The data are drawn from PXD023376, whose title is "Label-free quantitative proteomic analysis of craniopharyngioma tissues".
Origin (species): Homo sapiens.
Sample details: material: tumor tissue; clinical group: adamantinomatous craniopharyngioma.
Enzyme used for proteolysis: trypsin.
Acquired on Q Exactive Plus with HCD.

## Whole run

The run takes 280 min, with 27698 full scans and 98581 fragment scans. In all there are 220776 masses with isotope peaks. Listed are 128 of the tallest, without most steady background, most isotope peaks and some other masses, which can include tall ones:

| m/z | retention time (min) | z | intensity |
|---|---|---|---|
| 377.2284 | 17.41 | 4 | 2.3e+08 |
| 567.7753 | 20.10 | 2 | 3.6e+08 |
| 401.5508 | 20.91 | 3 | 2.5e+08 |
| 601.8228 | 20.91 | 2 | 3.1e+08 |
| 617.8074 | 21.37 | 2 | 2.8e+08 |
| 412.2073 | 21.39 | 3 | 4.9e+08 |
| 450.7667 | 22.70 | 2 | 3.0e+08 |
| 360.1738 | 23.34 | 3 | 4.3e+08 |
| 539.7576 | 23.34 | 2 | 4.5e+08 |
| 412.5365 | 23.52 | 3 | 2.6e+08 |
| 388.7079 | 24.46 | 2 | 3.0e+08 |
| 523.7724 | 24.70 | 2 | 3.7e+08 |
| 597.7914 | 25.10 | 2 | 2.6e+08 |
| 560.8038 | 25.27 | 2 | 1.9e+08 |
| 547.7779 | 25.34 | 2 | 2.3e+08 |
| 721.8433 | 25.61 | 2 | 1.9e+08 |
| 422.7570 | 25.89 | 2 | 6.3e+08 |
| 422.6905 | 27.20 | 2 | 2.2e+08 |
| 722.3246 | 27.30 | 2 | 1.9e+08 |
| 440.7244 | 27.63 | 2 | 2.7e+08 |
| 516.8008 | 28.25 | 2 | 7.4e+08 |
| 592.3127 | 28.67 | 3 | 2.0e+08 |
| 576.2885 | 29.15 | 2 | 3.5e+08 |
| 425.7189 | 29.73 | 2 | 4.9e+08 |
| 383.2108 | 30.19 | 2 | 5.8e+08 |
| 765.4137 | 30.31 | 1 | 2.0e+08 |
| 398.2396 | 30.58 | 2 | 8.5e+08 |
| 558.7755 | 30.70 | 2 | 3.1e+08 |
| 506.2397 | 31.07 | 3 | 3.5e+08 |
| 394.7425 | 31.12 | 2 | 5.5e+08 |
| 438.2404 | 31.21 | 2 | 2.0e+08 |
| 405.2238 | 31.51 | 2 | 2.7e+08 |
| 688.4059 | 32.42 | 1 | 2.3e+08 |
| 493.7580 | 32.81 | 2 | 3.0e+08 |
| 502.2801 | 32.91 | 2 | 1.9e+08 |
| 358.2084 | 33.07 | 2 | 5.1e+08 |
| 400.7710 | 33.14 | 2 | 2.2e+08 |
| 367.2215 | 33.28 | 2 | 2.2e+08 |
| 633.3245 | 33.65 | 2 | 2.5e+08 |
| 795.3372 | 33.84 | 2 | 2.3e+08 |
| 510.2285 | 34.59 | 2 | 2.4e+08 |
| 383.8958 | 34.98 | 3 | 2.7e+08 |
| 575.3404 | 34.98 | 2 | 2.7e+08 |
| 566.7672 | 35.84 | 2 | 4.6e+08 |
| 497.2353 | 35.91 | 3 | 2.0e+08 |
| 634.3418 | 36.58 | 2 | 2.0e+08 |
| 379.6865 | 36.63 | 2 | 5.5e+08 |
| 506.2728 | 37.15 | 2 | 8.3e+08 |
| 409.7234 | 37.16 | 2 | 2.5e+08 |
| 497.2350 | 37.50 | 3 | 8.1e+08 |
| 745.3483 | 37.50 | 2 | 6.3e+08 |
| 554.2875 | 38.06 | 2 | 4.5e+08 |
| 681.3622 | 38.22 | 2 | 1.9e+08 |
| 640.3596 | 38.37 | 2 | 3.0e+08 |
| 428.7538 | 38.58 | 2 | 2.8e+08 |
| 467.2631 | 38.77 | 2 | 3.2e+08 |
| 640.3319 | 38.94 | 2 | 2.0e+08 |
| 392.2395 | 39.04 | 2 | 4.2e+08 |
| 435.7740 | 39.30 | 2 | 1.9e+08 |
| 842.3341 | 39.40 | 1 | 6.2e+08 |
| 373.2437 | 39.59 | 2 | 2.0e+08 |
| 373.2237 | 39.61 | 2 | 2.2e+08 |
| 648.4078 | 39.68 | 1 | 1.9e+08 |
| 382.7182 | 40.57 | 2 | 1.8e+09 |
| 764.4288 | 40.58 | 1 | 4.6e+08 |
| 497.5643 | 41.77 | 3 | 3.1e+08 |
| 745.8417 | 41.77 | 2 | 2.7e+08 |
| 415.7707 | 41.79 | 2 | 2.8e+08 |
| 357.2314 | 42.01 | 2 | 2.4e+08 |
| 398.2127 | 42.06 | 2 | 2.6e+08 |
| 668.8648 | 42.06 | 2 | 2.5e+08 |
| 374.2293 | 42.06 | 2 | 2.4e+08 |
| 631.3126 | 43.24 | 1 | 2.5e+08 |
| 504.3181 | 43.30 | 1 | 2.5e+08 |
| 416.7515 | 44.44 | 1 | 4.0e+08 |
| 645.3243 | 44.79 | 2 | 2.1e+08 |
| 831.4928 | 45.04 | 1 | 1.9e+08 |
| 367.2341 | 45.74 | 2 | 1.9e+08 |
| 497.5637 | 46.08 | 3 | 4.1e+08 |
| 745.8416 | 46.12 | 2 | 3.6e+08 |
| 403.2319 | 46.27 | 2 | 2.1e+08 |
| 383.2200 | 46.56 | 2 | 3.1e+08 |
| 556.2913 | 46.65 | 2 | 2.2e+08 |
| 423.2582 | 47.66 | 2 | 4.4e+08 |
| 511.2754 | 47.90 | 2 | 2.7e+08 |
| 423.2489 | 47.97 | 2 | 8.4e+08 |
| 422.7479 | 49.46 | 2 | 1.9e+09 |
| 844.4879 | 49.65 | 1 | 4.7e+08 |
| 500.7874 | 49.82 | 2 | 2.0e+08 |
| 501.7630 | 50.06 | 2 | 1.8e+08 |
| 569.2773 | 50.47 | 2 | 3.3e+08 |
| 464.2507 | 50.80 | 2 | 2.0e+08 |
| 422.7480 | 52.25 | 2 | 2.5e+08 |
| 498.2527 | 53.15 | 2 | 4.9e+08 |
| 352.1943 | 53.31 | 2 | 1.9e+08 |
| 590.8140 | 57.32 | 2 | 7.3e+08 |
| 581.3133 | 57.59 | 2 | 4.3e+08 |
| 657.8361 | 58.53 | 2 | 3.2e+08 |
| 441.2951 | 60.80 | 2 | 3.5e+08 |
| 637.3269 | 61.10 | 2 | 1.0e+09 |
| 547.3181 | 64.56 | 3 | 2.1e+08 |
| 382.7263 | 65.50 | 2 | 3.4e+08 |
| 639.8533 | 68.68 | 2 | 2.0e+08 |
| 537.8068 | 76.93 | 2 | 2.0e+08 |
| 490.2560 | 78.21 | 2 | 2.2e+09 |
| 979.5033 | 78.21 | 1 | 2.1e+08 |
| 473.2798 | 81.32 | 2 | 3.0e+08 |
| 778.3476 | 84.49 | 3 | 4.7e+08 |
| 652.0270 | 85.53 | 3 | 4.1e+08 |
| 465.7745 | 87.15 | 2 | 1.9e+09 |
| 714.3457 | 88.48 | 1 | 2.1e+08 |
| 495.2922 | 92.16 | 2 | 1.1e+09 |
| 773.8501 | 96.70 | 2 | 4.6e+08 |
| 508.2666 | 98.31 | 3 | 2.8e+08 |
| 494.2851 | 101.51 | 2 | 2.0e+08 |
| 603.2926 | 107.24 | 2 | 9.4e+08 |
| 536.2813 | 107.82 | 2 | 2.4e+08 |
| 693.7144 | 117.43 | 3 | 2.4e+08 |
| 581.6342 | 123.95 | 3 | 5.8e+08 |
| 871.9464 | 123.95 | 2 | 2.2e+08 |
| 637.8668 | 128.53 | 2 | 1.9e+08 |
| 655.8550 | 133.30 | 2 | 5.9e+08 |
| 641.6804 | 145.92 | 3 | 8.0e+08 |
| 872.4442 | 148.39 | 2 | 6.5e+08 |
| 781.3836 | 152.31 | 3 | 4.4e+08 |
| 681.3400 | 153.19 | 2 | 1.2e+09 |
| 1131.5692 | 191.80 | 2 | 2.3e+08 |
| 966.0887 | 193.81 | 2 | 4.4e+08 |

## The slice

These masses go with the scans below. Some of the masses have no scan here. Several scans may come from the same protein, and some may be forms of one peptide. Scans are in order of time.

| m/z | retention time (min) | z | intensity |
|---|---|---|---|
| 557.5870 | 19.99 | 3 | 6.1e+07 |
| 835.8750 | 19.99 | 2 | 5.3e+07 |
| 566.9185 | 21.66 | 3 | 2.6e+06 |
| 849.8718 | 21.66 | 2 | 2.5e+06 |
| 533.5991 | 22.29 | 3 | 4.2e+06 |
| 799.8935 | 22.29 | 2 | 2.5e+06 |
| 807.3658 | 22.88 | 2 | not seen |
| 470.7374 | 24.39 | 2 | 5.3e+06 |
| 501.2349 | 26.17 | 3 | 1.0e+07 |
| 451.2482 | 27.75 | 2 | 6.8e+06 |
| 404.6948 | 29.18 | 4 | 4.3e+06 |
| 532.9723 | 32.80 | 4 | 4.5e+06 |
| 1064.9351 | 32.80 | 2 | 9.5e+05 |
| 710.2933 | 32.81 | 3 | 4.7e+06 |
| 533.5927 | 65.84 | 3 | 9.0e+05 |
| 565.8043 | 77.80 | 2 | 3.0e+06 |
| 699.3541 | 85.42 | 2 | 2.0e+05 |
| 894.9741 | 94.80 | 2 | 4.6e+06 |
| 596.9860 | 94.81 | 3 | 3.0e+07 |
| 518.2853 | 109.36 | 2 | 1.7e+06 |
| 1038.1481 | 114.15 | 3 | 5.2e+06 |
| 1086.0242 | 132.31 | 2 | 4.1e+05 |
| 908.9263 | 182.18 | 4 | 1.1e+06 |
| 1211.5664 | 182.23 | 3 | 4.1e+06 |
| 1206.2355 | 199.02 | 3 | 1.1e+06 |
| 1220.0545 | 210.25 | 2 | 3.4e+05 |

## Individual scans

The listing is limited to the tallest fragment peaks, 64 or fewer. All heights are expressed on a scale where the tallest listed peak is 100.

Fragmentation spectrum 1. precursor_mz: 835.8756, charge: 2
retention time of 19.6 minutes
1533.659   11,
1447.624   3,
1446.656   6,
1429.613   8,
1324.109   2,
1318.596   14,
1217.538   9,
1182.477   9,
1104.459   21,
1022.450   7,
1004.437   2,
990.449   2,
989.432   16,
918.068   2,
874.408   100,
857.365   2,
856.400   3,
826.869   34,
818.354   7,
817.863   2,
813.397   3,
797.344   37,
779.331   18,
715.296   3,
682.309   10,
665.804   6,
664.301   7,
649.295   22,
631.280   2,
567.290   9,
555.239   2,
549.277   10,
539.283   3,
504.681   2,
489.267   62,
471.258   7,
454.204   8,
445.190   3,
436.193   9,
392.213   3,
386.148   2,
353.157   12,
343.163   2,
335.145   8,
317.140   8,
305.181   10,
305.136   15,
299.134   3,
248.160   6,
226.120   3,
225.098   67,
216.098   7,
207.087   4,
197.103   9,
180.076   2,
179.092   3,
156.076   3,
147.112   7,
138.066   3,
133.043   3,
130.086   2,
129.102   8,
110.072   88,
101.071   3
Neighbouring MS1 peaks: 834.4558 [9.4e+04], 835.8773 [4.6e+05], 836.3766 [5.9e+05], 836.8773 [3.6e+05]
Ranked matches: {"HSQTIDDPQC[Carbamidomethyl]PSGTK": "99%"}
Protein: Collagen alpha-1(IV) chain (COL4A1, P02462)
Marked peaks:
m/z 101.071: Imm-Q
m/z 110.072: Imm-H
m/z 129.102: y(1)-H2O+
m/z 130.086: y(1)-NH3+
m/z 133.043: Imm-C(cam)
m/z 147.112: y(1)+
m/z 197.103: a(2)+
m/z 207.087: b(2)-H2O+
m/z 216.098: SQ internal
m/z 225.098: b(2)+
m/z 226.120: PQ internal
m/z 248.160: y(2)+
m/z 305.181: y(3)+
m/z 335.145: b(3)-H2O+
m/z 343.163: PSGT internal
m/z 353.157: b(3)+
m/z 386.148: PQC[Carbamidomethyl] internal
m/z 392.213: y(4)+
m/z 436.193: b(4)-H2O+
m/z 445.190: TIDD internal
m/z 454.204: b(4)+
m/z 471.258: y(5)-H2O+
m/z 489.267: y(5)+
m/z 549.277: b(5)-H2O+
m/z 567.290: b(5)+
m/z 631.280: y(6)-H2O+
m/z 649.295: y(6)+
m/z 664.301: b(6)-H2O+
m/z 682.309: b(6)+
m/z 779.331: b(7)-H2O+
m/z 797.344: b(7)+
m/z 826.869: precursor-H2O++
m/z 856.400: y(8)-H2O+
m/z 874.408: y(8)+
m/z 989.432: y(9)+
m/z 1004.437: b(9)-H2O+
m/z 1022.450: b(9)+
m/z 1104.459: y(10)+
m/z 1182.477: b(10)+
m/z 1217.538: y(11)+
m/z 1318.596: y(12)+
m/z 1429.613: y(13)-NH3+
m/z 1446.656: y(13)+

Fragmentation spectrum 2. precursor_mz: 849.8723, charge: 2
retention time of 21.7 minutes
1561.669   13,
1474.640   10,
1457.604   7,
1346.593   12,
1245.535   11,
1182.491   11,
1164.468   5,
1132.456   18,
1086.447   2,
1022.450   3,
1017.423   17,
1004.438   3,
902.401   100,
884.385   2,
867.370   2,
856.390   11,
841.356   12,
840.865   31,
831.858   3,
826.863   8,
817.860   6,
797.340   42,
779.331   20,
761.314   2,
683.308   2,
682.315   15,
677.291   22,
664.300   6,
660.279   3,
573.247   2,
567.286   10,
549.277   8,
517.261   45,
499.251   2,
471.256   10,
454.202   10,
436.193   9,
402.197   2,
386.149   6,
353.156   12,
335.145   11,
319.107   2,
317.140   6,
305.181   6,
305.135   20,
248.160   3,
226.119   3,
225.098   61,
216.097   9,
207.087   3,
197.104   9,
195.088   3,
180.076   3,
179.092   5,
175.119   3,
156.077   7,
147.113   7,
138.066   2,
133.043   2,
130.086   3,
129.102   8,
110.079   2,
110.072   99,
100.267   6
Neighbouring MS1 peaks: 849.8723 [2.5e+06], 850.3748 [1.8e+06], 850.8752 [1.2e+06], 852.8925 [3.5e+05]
Against scan 1, the neutral mass is about 27.99 Da heavier. The peaks in common include that scan's b(5)+, b(6)+, b(7)+, b(9)+, b(10)+, y(1)+, y(2)+ and y(3)+. Shifted by that mass: that scan's y(5)+ to 517.261, y(6)+ to 677.291, y(8)+ to 902.401, y(9)+ to 1017.423, y(10)+ to 1132.456.
Ranked matches: {"HSQTIDDPQC[Carbamidomethyl]PS[Formyl]GTK": "90%"}
Protein: Collagen alpha-1(IV) chain (COL4A1, P02462)
Marked peaks:
m/z 110.072: Imm-H
m/z 129.102: y(1)-H2O+
m/z 130.086: y(1)-NH3+
m/z 133.043: Imm-C(cam)
m/z 147.113: y(1)+
m/z 197.104: a(2)+
m/z 207.087: b(2)-H2O+
m/z 216.097: SQ internal
m/z 225.098: b(2)+
m/z 226.119: PQ internal
m/z 248.160: y(2)+
m/z 305.181: y(3)+
m/z 335.145: b(3)-H2O+
m/z 353.156: b(3)+
m/z 386.149: PQC[Carbamidomethyl] internal
m/z 402.197: y(4)-H2O+
m/z 436.193: b(4)-H2O+
m/z 454.202: b(4)+
m/z 499.251: y(5)-H2O+
m/z 517.261: y(5)+
m/z 549.277: b(5)-H2O+
m/z 567.286: b(5)+
m/z 664.300: b(6)-H2O+
m/z 677.291: y(6)+
m/z 682.315: b(6)+
m/z 779.331: b(7)-H2O+
m/z 797.340: b(7)+
m/z 840.865: precursor-H2O++
m/z 841.356: precursor-NH3++
m/z 884.385: y(8)-H2O+
m/z 902.401: y(8)+
m/z 1004.438: b(9)-H2O+
m/z 1017.423: y(9)+
m/z 1022.450: b(9)+
m/z 1132.456: y(10)+
m/z 1164.468: b(10)-H2O+
m/z 1182.491: b(10)+
m/z 1245.535: y(11)+
m/z 1346.593: y(12)+
m/z 1457.604: y(13)-NH3+
m/z 1474.640: y(13)+
m/z 1561.669: y(14)+

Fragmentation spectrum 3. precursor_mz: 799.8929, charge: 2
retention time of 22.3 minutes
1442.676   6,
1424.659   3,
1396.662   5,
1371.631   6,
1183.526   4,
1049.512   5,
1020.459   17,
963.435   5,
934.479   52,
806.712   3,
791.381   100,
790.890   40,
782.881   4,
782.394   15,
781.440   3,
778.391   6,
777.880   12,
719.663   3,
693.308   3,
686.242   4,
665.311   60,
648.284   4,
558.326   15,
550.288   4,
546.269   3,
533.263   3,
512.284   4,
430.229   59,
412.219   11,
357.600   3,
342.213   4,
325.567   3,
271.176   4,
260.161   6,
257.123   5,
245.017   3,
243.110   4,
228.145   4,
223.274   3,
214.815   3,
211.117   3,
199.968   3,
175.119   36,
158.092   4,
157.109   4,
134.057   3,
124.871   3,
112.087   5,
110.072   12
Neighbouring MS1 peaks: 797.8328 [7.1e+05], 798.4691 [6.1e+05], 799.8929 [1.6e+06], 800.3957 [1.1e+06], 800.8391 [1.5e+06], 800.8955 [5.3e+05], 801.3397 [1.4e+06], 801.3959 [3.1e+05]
Ranked matches: {"RAHGQDLGTAGSC[Carbamidomethyl]LR": "90%"}
Protein: Collagen alpha-1(IV) chain (COL4A1, P02462) (or a close relative)
Marked peaks:
m/z 110.072: Imm-H
m/z 112.087: Imm-R-NH3
m/z 157.109: y(1)-H2O+
m/z 158.092: y(1)-NH3+
m/z 175.119: y(1)+
m/z 211.117: b(2)-NH3+
m/z 228.145: b(2)+
m/z 271.176: y(2)-NH3+
m/z 533.263: b(5)-NH3+
m/z 550.288: b(5)+
m/z 648.284: b(6)-NH3+
m/z 665.311: b(6)+
m/z 778.391: b(7)+
m/z 790.890: precursor-H2O++
m/z 791.381: precursor-NH3++
m/z 934.479: y(9)+
m/z 1049.512: y(10)+
m/z 1371.631: y(13)+
m/z 1424.659: b(14)+
m/z 1442.676: y(14)+

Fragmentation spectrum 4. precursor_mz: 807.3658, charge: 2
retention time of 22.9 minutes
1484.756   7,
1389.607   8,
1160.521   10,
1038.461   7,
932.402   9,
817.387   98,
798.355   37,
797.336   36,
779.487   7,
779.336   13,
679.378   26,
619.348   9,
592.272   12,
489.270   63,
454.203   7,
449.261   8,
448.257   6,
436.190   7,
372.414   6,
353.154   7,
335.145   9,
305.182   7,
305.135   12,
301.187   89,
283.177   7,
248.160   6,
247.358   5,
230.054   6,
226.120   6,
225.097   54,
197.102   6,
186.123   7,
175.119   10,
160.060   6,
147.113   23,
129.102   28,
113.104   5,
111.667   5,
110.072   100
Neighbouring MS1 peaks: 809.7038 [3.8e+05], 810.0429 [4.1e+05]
Compared with scan 1, this peptide measures about 57.02 Da lighter. The peaks in common include that scan's b(2)+, b(3)+, b(4)+, b(7)+, y(1)+, y(2)+, y(3)+ and y(5)+. Shifted by that mass: that scan's y(6)+ to 592.272, y(8)+ to 817.387, y(9)+ to 932.402, y(11)+ to 1160.521, y(13)+ to 1389.607.
Ranked matches: {"HSQTIDDPQCPSGTK": "99%"}
Protein: Collagen alpha-1(IV) chain (COL4A1, P02462)
Marked peaks:
m/z 110.072: Imm-H
m/z 129.102: y(1)-H2O+
m/z 147.113: y(1)+
m/z 197.102: a(2)+
m/z 225.097: b(2)+
m/z 226.120: PQ internal
m/z 248.160: y(2)+
m/z 305.182: y(3)+
m/z 335.145: b(3)-H2O+
m/z 353.154: b(3)+
m/z 436.190: b(4)-H2O+
m/z 454.203: b(4)+
m/z 489.270: y(5)+
m/z 592.272: y(6)+
m/z 779.336: b(7)-H2O+
m/z 797.336: b(7)+
m/z 798.355: precursor-H2O++
m/z 817.387: y(8)+
m/z 932.402: y(9)+
m/z 1160.521: y(11)+
m/z 1389.607: y(13)+

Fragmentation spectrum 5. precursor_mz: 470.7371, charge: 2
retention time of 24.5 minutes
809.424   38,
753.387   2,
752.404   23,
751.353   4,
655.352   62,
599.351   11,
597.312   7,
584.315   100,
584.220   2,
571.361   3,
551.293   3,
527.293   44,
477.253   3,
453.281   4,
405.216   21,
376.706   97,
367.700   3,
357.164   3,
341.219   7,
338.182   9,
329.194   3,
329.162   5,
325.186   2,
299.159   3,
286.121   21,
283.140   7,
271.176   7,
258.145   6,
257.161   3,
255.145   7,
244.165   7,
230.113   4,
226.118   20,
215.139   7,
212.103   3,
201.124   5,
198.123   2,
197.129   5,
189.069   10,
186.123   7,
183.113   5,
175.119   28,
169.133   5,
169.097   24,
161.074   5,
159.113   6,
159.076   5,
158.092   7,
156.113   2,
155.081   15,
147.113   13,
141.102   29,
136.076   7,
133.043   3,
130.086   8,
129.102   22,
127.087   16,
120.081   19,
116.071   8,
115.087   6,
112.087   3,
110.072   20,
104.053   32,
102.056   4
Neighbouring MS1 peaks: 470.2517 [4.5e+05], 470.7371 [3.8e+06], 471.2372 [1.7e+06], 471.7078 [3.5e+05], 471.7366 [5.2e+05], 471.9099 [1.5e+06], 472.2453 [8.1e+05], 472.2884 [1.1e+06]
Ranked matches: {"MGPAGPTGPR": "99%"}
Protein: Collagen alpha-1(IV) chain (COL4A1, P02462)
Marked peaks:
m/z 104.053: Imm-M
m/z 112.087: Imm-R-NH3
m/z 127.087: GP-CO internal
m/z 141.102: PA-CO internal
m/z 155.081: GP internal
m/z 158.092: y(1)-NH3+
m/z 159.076: TG internal
m/z 161.074: a(2)+
m/z 169.097: PA internal
m/z 175.119: y(1)+
m/z 189.069: b(2)+
m/z 226.118: GPA internal
m/z 255.145: y(2)-NH3+
m/z 283.140: GPAG internal
m/z 286.121: b(3)+
m/z 329.194: y(3)+
m/z 367.700: y(8)-H2O++
m/z 376.706: y(8)++
m/z 405.216: y(9)++
m/z 527.293: y(5)+
m/z 584.315: y(6)+
m/z 655.352: y(7)+
m/z 752.404: y(8)+
m/z 809.424: y(9)+

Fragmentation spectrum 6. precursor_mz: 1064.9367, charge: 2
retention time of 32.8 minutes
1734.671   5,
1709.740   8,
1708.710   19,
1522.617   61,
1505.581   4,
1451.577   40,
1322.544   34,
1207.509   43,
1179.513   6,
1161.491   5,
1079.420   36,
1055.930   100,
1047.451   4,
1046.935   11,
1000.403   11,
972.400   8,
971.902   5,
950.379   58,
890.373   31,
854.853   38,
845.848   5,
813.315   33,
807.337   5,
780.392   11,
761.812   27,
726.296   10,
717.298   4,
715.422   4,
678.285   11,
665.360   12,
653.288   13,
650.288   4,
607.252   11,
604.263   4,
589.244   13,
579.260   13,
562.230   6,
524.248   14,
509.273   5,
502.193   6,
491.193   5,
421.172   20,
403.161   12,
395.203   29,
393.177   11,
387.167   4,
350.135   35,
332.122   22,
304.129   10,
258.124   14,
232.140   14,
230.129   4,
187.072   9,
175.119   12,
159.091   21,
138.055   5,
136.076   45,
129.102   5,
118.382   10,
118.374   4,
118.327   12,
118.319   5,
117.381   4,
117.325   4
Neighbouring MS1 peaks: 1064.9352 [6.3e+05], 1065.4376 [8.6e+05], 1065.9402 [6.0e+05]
Ranked matches: {"EGYAWAEDKEHC[Carbamidomethyl]EEYGR": "99%"}
Protein: RNA-splicing ligase RtcB homolog (RTCB, Q9Y3I0)
Marked peaks:
m/z 136.076: Imm-Y
m/z 159.091: Imm-W
m/z 175.119: y(1)+
m/z 187.072: b(2)+
m/z 230.129: AW-CO internal
m/z 232.140: y(2)+
m/z 258.124: AW internal
m/z 332.122: b(3)-H2O+
m/z 350.135: b(3)+
m/z 387.167: WAE internal
m/z 393.177: a(4)+
m/z 395.203: y(3)+
m/z 403.161: b(4)-H2O+
m/z 421.172: b(4)+
m/z 502.193: WAED internal
m/z 524.248: y(4)+
m/z 579.260: a(5)+
m/z 589.244: b(5)-H2O+
m/z 604.263: y(9)++
m/z 607.252: b(5)+
m/z 653.288: y(5)+
m/z 678.285: b(6)+
m/z 717.298: y(11)-H2O++
m/z 726.296: y(11)++
m/z 761.812: y(12)++
m/z 807.337: b(7)+
m/z 813.315: y(6)+
m/z 845.848: y(13)-H2O++
m/z 854.853: y(13)++
m/z 890.373: y(14)++
m/z 950.379: y(7)+
m/z 971.902: y(15)++
m/z 972.400: y(15)++ isotope
m/z 1055.930: precursor-H2O++
m/z 1079.420: y(8)+
m/z 1161.491: b(10)-H2O+
m/z 1207.509: y(9)+
m/z 1322.544: y(10)+
m/z 1451.577: y(11)+
m/z 1505.581: y(12)-NH3+
m/z 1522.617: y(12)+
m/z 1708.710: y(13)+
m/z 1734.671: b(14)+

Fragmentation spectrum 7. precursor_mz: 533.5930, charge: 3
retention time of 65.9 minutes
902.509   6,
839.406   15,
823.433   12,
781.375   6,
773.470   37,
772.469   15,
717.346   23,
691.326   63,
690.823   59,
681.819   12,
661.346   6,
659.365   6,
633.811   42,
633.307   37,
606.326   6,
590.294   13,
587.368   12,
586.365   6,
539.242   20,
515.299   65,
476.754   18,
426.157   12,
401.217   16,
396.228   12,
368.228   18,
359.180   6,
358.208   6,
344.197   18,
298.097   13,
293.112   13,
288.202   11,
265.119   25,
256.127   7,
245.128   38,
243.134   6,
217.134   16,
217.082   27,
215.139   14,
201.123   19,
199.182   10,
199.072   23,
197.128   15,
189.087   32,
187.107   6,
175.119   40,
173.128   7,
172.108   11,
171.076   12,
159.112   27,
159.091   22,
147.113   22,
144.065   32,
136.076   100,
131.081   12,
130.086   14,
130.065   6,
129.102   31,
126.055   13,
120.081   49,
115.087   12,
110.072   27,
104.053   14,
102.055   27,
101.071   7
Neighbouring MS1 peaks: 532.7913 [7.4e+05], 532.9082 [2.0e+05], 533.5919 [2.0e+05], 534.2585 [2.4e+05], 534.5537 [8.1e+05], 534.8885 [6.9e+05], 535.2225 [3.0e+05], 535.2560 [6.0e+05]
Ranked matches: {"HC[Carbamidomethyl]QLLETPESWAK": "99%"}
Protein: Nuclear pore complex protein Nup98-Nup96 (NUP98, P52948)
Marked peaks:
m/z 101.071: Imm-Q
m/z 102.055: Imm-E
m/z 110.072: Imm-H
m/z 129.102: y(1)-H2O+
m/z 130.086: y(1)-NH3+
m/z 147.113: y(1)+
m/z 159.091: Imm-W
m/z 201.123: y(2)-NH3+
m/z 298.097: b(2)+
m/z 359.180: y(6)++
m/z 426.157: b(3)+
m/z 539.242: b(4)+
m/z 691.326: b(11)++
m/z 717.346: y(6)+
m/z 781.375: b(6)+

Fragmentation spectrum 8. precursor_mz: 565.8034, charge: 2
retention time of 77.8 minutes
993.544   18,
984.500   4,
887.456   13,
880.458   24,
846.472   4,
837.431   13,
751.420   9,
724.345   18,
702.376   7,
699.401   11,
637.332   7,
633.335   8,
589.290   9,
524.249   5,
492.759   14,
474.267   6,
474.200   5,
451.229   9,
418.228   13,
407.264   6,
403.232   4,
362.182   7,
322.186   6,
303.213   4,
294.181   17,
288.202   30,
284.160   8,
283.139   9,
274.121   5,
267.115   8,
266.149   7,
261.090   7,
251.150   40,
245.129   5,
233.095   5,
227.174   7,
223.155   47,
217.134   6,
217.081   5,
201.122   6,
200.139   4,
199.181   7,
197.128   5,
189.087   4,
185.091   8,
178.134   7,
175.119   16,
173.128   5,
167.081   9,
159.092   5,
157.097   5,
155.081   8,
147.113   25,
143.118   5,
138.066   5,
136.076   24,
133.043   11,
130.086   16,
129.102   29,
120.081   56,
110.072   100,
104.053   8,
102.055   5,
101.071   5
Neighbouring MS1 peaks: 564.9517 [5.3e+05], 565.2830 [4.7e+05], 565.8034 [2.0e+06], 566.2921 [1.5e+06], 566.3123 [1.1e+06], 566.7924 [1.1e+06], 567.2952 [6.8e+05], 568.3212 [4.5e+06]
Ranked matches: {"HLEALC[Carbamidomethyl]LFK": "99%"}
Protein: Nuclear pore complex protein Nup98-Nup96 (NUP98, P52948)
Marked peaks:
m/z 102.055: Imm-E
m/z 110.072: Imm-H
m/z 120.081: Imm-F
m/z 129.102: y(1)-H2O+
m/z 130.086: y(1)-NH3+
m/z 133.043: Imm-C(cam)
m/z 147.113: y(1)+
m/z 223.155: a(2)+
m/z 251.150: b(2)+
m/z 274.121: LC[Carbamidomethyl] internal
m/z 294.181: y(2)+
m/z 362.182: b(3)-H2O+
m/z 407.264: y(3)+
m/z 451.229: b(4)+
m/z 474.200: EALC[Carbamidomethyl] internal
m/z 724.345: b(6)+
m/z 751.420: y(6)+
m/z 837.431: b(7)+
m/z 880.458: y(7)+
m/z 984.500: b(8)+
m/z 993.544: y(8)+

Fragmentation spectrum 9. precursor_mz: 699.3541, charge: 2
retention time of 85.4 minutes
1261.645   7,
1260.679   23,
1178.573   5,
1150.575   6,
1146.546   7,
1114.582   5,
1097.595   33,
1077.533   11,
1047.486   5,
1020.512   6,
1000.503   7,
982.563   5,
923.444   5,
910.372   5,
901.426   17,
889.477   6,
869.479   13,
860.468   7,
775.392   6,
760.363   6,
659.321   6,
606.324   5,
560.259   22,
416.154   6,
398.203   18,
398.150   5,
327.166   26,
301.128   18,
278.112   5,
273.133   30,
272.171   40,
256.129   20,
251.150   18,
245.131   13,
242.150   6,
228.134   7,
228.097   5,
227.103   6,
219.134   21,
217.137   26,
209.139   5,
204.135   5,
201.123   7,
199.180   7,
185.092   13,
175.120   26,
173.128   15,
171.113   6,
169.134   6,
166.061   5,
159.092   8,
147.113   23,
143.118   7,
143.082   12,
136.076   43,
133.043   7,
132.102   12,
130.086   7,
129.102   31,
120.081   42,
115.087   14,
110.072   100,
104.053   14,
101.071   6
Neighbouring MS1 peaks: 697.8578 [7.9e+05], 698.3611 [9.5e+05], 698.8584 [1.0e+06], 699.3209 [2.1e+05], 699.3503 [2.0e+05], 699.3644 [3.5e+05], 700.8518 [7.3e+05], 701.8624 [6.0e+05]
Ranked matches: {"HYDLNQLLEPR": "90%"}
Protein: Nuclear pore complex protein Nup98-Nup96 (NUP98, P52948)
Marked peaks:
m/z 101.071: Imm-Q
m/z 110.072: Imm-H
m/z 136.076: Imm-Y
m/z 175.120: y(1)+
m/z 272.171: y(2)+
m/z 273.133: a(2)+
m/z 301.128: b(2)+
m/z 398.150: b(3)-H2O+
m/z 416.154: b(3)+
m/z 869.479: y(7)+
m/z 982.563: y(8)+
m/z 1097.595: y(9)+

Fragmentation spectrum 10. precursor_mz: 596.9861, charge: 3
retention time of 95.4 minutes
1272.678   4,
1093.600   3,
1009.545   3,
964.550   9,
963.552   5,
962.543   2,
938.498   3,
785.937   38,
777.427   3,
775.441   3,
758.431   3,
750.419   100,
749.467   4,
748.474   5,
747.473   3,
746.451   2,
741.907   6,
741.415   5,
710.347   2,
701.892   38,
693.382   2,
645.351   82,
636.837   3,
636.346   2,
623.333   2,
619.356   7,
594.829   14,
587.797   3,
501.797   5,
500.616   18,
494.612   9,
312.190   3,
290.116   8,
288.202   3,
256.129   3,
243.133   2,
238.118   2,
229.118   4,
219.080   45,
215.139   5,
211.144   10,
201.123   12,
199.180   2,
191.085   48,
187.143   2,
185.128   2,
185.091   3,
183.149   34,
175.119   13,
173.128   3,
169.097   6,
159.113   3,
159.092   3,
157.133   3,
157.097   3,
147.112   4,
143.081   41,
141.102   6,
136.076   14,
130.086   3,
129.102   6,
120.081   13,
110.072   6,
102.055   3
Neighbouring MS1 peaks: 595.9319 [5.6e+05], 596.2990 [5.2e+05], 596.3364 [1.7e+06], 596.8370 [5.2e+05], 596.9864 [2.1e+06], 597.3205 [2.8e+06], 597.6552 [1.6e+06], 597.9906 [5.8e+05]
Ranked matches: {"SMAPITGENIRPFISR": "99%"}
Protein: Collagen alpha-1(IV) chain (COL4A1, P02462)
Marked peaks:
m/z 102.055: Imm-E
m/z 120.081: Imm-F
m/z 141.102: AP-CO internal
m/z 169.097: AP internal
m/z 173.128: IS-CO internal
m/z 175.119: y(1)+
m/z 183.149: PI-CO internal
m/z 187.143: IT-CO internal
m/z 191.085: a(2)+
m/z 201.123: IS internal
m/z 211.144: PI internal
m/z 215.139: IT internal
m/z 219.080: b(2)+
m/z 290.116: b(3)+
m/z 312.190: PIT internal
m/z 500.616: y(13)+++
m/z 501.797: y(8)++
m/z 594.829: y(10)++
m/z 619.356: y(5)+
m/z 636.346: y(11)-H2O++
m/z 636.837: y(11)-NH3++
m/z 645.351: y(11)++
m/z 693.382: y(12)-NH3++
m/z 701.892: y(12)++
m/z 741.415: y(13)-H2O++
m/z 741.907: y(13)-NH3++
m/z 750.419: y(13)++
m/z 758.431: y(6)-NH3+
m/z 777.427: y(14)-NH3++
m/z 785.937: y(14)++
m/z 1272.678: y(11)-NH3+

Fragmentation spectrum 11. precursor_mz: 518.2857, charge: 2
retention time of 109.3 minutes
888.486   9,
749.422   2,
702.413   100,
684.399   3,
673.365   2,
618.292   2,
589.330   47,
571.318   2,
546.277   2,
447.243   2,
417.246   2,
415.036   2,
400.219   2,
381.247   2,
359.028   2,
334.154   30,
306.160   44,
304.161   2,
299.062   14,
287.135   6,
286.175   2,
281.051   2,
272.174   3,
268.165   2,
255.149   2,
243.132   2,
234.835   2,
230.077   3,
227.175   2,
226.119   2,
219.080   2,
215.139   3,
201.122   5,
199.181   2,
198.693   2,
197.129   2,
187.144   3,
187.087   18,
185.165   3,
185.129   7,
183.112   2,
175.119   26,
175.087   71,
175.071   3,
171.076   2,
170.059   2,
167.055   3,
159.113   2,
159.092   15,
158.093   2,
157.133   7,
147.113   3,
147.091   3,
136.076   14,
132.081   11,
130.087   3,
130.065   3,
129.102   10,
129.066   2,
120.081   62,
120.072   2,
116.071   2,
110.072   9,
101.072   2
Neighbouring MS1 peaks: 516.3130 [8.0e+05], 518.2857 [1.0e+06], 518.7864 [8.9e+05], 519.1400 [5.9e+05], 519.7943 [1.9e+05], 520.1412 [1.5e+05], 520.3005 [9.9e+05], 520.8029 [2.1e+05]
Ranked matches: {"FWLATIER": "99%"}
Protein: Collagen alpha-1(IV) chain (COL4A1, P02462)
Marked peaks:
m/z 120.081: Imm-F
m/z 157.133: LA-CO internal
m/z 158.093: y(1)-NH3+
m/z 159.092: Imm-W
m/z 175.119: y(1)+
m/z 185.129: LA internal
m/z 187.144: TI-CO internal
m/z 197.129: TI-H2O internal
m/z 215.139: TI internal
m/z 243.132: IE internal
m/z 268.165: LAT-H2O internal
m/z 286.175: LAT internal
m/z 287.135: y(2)-NH3+
m/z 304.161: y(2)+
m/z 306.160: a(2)+
m/z 334.154: b(2)+
m/z 400.219: y(3)-NH3+
m/z 417.246: y(3)+
m/z 447.243: b(3)+
m/z 571.318: y(5)-H2O+
m/z 589.330: y(5)+
m/z 684.399: y(6)-H2O+
m/z 702.413: y(6)+
m/z 888.486: y(7)+

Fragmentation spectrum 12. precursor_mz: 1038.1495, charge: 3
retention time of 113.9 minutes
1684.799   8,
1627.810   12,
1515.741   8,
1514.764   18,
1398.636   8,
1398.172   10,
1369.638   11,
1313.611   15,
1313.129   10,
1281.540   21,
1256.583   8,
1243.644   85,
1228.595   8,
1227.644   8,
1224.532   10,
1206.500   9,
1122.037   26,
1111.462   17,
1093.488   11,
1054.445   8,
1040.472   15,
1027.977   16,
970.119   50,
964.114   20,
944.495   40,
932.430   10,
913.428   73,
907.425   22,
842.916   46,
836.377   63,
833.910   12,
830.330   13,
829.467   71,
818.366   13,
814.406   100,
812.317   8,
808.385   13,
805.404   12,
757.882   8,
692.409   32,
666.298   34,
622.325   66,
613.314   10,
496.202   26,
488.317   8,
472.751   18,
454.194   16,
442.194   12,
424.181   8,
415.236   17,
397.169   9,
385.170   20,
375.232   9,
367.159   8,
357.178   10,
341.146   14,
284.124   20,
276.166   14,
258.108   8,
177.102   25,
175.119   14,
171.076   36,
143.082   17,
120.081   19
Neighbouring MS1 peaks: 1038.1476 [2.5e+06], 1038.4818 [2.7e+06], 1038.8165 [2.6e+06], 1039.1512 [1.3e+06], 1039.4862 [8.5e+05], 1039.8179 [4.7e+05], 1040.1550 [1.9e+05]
Ranked matches: {"GFP[Oxidation]GP[Oxidation]P[Oxidation]GPDGLP[Oxidation]GSMGP[Oxidation]P[Oxidation]GTP[Oxidation]SVDHGFLVTR": "60%", "GFP[Oxidation]GPP[Oxidation]GP[Oxidation]DGLP[Oxidation]GSMGP[Oxidation]P[Oxidation]GTP[Oxidation]SVDHGFLVTR": "10%"}
The fragments leave the site open.
Protein: Collagen alpha-1(IV) chain (COL4A1, P02462), if the peptide is right
Marked peaks under the best match:
m/z 120.081: Imm-F
m/z 143.082: P[Oxidation]G-CO internal
m/z 171.076: P[Oxidation]G internal
m/z 175.119: y(1)+
m/z 177.102: a(2)+
m/z 258.108: P[Oxidation]GS internal
m/z 276.166: y(2)+
m/z 284.124: P[Oxidation]GP[Oxidation] internal
m/z 341.146: GP[Oxidation]P[Oxidation]G internal
m/z 375.232: y(3)+
m/z 385.170: P[Oxidation]P[Oxidation]GT internal
m/z 397.169: P[Oxidation]GP[Oxidation]P[Oxidation] internal
m/z 415.236: y(7)++
m/z 454.194: P[Oxidation]GP[Oxidation]P[Oxidation]G internal
m/z 472.751: y(8)++
m/z 488.317: y(4)+
m/z 496.202: P[Oxidation]P[Oxidation]GPD internal
m/z 613.314: y(11)-H2O++
m/z 622.325: y(11)++
m/z 692.409: y(6)+
m/z 757.882: y(14)++
m/z 805.404: y(15)-H2O++
m/z 814.406: y(15)++
m/z 829.467: y(7)+
m/z 833.910: y(16)-H2O++
m/z 842.916: y(16)++
m/z 932.430: y(28)+++
m/z 944.495: y(8)+
m/z 970.119: y(29)+++
m/z 1027.977: y(20)-H2O++
m/z 1040.472: b(11)+
m/z 1122.037: y(22)++
m/z 1243.644: y(11)+
m/z 1256.583: y(25)++
m/z 1313.129: y(26)++
m/z 1369.638: y(27)++
m/z 1514.764: y(14)+
m/z 1627.810: y(15)+

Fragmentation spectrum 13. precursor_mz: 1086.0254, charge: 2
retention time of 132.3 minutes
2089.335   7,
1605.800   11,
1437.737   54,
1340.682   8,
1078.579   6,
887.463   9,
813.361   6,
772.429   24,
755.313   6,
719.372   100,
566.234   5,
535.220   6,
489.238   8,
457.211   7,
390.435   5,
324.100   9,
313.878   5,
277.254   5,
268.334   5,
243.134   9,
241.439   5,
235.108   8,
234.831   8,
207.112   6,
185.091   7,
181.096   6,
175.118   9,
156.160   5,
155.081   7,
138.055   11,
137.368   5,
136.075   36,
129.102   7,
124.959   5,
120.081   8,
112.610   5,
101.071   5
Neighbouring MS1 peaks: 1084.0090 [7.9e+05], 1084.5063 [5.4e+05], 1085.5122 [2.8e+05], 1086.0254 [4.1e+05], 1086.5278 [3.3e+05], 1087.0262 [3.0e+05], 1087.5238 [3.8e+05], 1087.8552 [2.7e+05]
Ranked matches: {"EIYC[Carbamidomethyl]PAPPQIDN[Deamidated]GIIQGER": "90%"}
Protein: Complement decay-accelerating factor (CD55, P08174)
Marked peaks:
m/z 101.071: Imm-Q
m/z 136.075: Imm-Y
m/z 175.118: y(1)+
m/z 243.134: b(2)+
m/z 324.100: YC[Carbamidomethyl] internal
m/z 489.238: y(4)+
m/z 566.234: b(4)+
m/z 719.372: y(13)++
m/z 772.429: y(7)+
m/z 813.361: b(7)-H2O+
m/z 887.463: y(8)+
m/z 1340.682: y(12)+
m/z 1437.737: y(13)+
m/z 1605.800: y(15)+

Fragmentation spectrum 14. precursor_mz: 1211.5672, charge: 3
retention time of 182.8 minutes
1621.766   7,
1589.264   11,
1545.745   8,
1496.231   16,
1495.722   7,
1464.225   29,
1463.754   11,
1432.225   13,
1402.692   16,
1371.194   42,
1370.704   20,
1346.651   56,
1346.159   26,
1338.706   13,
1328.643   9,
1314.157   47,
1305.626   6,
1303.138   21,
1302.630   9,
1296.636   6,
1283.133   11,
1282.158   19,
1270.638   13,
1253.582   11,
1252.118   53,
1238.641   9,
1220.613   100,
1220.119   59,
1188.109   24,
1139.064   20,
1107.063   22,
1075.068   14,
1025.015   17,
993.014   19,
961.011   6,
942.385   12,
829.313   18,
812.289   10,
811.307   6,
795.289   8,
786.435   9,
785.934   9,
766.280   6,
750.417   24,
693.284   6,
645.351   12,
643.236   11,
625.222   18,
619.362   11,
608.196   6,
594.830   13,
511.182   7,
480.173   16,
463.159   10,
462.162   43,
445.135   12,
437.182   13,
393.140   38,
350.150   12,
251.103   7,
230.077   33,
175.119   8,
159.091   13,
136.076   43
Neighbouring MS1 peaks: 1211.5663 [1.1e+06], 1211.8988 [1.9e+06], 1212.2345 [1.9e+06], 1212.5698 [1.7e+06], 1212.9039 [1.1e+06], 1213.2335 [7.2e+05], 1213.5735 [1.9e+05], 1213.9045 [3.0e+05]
Compared with scan 10, this peptide measures about 1843.74 Da heavier. Shared peaks include that scan's y(1)+, y(5)+, y(10)++, y(11)++, y(13)++ and y(14)++.
Ranked matches: {"NDYSYWLSTPEPMPM[Oxidation]SM[Oxidation]APITGENIRPFISR": "90%"}
Protein: Collagen alpha-1(IV) chain (COL4A1, P02462)
Marked peaks:
m/z 136.076: Imm-Y
m/z 159.091: Imm-W
m/z 175.119: y(1)+
m/z 230.077: b(2)+
m/z 251.103: YS internal
m/z 350.150: YW internal
m/z 393.140: b(3)+
m/z 437.182: SYW internal
m/z 462.162: b(4)-H2O+
m/z 480.173: b(4)+
m/z 594.830: y(10)++
m/z 619.362: y(5)+
m/z 625.222: b(5)-H2O+
m/z 643.236: b(5)+
m/z 645.351: y(11)++
m/z 750.417: y(13)++
m/z 785.934: y(14)++
m/z 786.435: y(14)++ isotope
m/z 811.307: b(6)-H2O+
m/z 812.289: b(6)-NH3+
m/z 829.313: b(6)+
m/z 993.014: y(18)-CH4SO++
m/z 1025.015: y(18)++
m/z 1107.063: y(20)-CH4SO++
m/z 1139.064: y(20)++
m/z 1220.119: y(22)-CH4SO++
m/z 1220.613: y(22)-CH4SO++ isotope
m/z 1252.118: y(22)++
m/z 1270.638: y(23)-CH4SO++
m/z 1302.630: y(23)++
m/z 1303.138: y(23)++ isotope
m/z 1314.157: y(24)-CH4SO++
m/z 1346.159: y(24)++
m/z 1346.651: y(24)++ isotope
m/z 1402.692: y(25)++
m/z 1495.722: y(26)++
m/z 1496.231: y(26)++ isotope

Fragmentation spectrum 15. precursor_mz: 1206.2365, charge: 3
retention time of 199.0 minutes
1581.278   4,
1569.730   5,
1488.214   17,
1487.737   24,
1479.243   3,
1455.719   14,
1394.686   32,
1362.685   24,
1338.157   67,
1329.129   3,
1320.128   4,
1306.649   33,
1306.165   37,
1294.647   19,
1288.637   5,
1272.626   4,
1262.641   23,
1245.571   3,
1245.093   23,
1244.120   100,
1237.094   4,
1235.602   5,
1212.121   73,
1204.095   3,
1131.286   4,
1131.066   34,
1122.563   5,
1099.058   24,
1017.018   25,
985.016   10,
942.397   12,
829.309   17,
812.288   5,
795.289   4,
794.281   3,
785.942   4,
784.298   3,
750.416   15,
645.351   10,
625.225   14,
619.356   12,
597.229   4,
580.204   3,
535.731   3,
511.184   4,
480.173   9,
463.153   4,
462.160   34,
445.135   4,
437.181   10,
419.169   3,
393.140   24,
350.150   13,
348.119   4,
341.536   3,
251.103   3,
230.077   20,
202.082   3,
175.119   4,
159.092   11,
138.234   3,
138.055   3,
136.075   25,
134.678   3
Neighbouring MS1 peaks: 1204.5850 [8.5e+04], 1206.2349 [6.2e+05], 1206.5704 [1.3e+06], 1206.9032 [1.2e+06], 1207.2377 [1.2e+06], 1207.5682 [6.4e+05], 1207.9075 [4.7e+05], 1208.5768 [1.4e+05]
Against scan 14, the neutral mass is about 15.99 Da lighter. Recurring here: that scan's b(3)+, b(4)+, b(6)+, y(1)+, y(5)+, y(11)++, y(13)++ and y(14)++. Shifted by that mass, divided by the ion's charge: scan 14's y(18)++ to 1017.018, y(20)++ to 1131.066, y(22)++ to 1244.120, y(23)++ to 1294.647, y(24)++ to 1338.157.
Ranked matches: {"NDYSYWLSTPEPMPM[Oxidation]SMAPITGENIRPFISR": "50%", "NDYSYWLSTPEPMPMSM[Oxidation]APITGENIRPFISR": "45%"}
The fragments leave the site open.
Protein: Collagen alpha-1(IV) chain (COL4A1, P02462)
Marked peaks under the best match:
m/z 136.075: Imm-Y
m/z 159.092: Imm-W
m/z 175.119: y(1)+
m/z 202.082: a(2)+
m/z 230.077: b(2)+
m/z 251.103: YS internal
m/z 350.150: YW internal
m/z 393.140: b(3)+
m/z 419.169: SYW-H2O internal
m/z 437.181: SYW internal
m/z 462.160: b(4)-H2O+
m/z 480.173: b(4)+
m/z 619.356: y(5)+
m/z 625.225: b(5)-H2O+
m/z 645.351: y(11)++
m/z 750.416: y(13)++
m/z 785.942: y(14)++
m/z 812.288: b(6)-NH3+
m/z 829.309: b(6)+
m/z 942.397: b(7)+
m/z 985.016: y(18)-CH4SO++
m/z 1017.018: y(18)++
m/z 1122.563: y(20)-NH3++
m/z 1131.066: y(20)++
m/z 1212.121: y(22)-CH4SO++
m/z 1235.602: y(22)-NH3++
m/z 1244.120: y(22)++
m/z 1262.641: y(23)-CH4SO++
m/z 1294.647: y(23)++
m/z 1338.157: y(24)++
m/z 1394.686: y(25)++
m/z 1487.737: y(26)++

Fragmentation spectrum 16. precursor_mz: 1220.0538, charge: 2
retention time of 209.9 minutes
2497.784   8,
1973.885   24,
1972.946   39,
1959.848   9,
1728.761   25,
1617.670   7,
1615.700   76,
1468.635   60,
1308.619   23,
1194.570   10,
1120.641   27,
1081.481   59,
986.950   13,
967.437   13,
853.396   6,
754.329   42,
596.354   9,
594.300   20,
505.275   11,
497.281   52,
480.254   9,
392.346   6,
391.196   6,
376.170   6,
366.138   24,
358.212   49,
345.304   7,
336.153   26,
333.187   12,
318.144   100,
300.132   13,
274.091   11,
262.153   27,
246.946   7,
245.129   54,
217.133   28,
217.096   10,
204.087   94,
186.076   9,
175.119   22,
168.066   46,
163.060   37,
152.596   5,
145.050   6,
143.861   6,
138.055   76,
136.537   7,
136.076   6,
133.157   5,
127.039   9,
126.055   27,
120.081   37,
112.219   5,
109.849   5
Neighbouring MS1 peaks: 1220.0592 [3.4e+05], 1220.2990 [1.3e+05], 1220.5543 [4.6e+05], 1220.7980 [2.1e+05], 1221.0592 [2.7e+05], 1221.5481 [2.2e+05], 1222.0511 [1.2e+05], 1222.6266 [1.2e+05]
Ranked matches: {"FSTMPFLFC[Carbamidomethyl]NINNVC[Carbamidomethyl]NFASR": "99%"}
Protein: Collagen alpha-1(IV) chain (COL4A1, P02462)
Marked peaks:
m/z 120.081: Imm-F
m/z 175.119: y(1)+
m/z 217.096: b(2)-H2O+
m/z 245.129: y(2)-NH3+
m/z 262.153: y(2)+
m/z 318.144: b(3)-H2O+
m/z 333.187: y(3)+
m/z 336.153: b(3)+
m/z 358.212: PFL internal
m/z 376.170: MPF internal
m/z 480.254: y(4)+
m/z 594.300: y(5)+
m/z 754.329: y(6)+
m/z 853.396: y(7)+
m/z 967.437: y(8)+
m/z 986.950: y(16)++
m/z 1081.481: y(9)+
m/z 1194.570: y(10)+
m/z 1308.619: y(11)+
m/z 1468.635: y(12)+
m/z 1615.700: y(13)+
m/z 1728.761: y(14)+
m/z 1959.848: b(16)+
m/z 1972.946: y(16)+

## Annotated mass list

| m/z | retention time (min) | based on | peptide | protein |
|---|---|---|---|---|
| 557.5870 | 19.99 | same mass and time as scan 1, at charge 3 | HSQTIDDPQC[Carbamidomethyl]PSGTK | COL4A1 |
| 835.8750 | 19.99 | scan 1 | HSQTIDDPQC[Carbamidomethyl]PSGTK | COL4A1 |
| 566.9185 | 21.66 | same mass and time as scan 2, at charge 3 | HSQTIDDPQC[Carbamidomethyl]PS[Formyl]GTK | COL4A1 |
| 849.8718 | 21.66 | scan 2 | HSQTIDDPQC[Carbamidomethyl]PS[Formyl]GTK | COL4A1 |
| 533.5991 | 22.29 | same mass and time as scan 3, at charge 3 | RAHGQDLGTAGSC[Carbamidomethyl]LR | COL4A1 (or a close relative) |
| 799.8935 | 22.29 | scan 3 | RAHGQDLGTAGSC[Carbamidomethyl]LR | COL4A1 (or a close relative) |
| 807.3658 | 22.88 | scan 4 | HSQTIDDPQCPSGTK | COL4A1 |
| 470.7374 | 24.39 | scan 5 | MGPAGPTGPR | COL4A1 |
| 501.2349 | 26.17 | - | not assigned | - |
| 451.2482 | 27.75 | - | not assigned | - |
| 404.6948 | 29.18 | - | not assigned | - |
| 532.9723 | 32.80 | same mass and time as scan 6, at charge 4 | EGYAWAEDKEHC[Carbamidomethyl]EEYGR | RTCB |
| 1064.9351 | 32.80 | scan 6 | EGYAWAEDKEHC[Carbamidomethyl]EEYGR | RTCB |
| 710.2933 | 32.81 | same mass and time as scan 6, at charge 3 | EGYAWAEDKEHC[Carbamidomethyl]EEYGR | RTCB |
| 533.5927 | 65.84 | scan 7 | HC[Carbamidomethyl]QLLETPESWAK | NUP98 |
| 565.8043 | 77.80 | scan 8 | HLEALC[Carbamidomethyl]LFK | NUP98 |
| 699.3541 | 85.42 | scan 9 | HYDLNQLLEPR | NUP98 |
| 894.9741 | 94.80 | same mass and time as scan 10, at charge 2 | SMAPITGENIRPFISR | COL4A1 |
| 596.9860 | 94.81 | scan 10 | SMAPITGENIRPFISR | COL4A1 |
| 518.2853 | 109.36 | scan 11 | FWLATIER | COL4A1 |
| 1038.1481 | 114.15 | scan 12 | GFP[Oxidation]GP[Oxidation]P[Oxidation]GPDGLP[Oxidation]GSMGP[Oxidation]P[Oxidation]GTP[Oxidation]SVDHGFLVTR (uncertain) | COL4A1, if the peptide is right |
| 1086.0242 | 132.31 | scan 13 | EIYC[Carbamidomethyl]PAPPQIDN[Deamidated]GIIQGER | CD55 |
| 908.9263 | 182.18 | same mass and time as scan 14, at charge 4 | NDYSYWLSTPEPMPM[Oxidation]SM[Oxidation]APITGENIRPFISR | COL4A1 |
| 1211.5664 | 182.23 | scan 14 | NDYSYWLSTPEPMPM[Oxidation]SM[Oxidation]APITGENIRPFISR | COL4A1 |
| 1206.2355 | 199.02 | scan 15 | NDYSYWLSTPEPMPM[Oxidation]SMAPITGENIRPFISR (site uncertain) | COL4A1 |
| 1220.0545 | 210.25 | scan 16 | FSTMPFLFC[Carbamidomethyl]NINNVC[Carbamidomethyl]NFASR | COL4A1 |

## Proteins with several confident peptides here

- Scans 1, 2, 3, 4, 5, 10, 11, 14, 15 and 16: 7 peptides of Collagen alpha-1(IV) chain (COL4A1, P02462). These scans cover residues 1410-1419, 1451-1465, 1481-1495, 1497-1547 and 1631-1638 of its 1669 residues. 1 of the peptides could also come from a close relative. Scan 12 may belong here too.
- Scans 7, 8 and 9: 3 peptides of Nuclear pore complex protein Nup98-Nup96 (NUP98, P52948). These scans cover residues 1503-1513, 1589-1601 and 1631-1639 of its 1817 residues.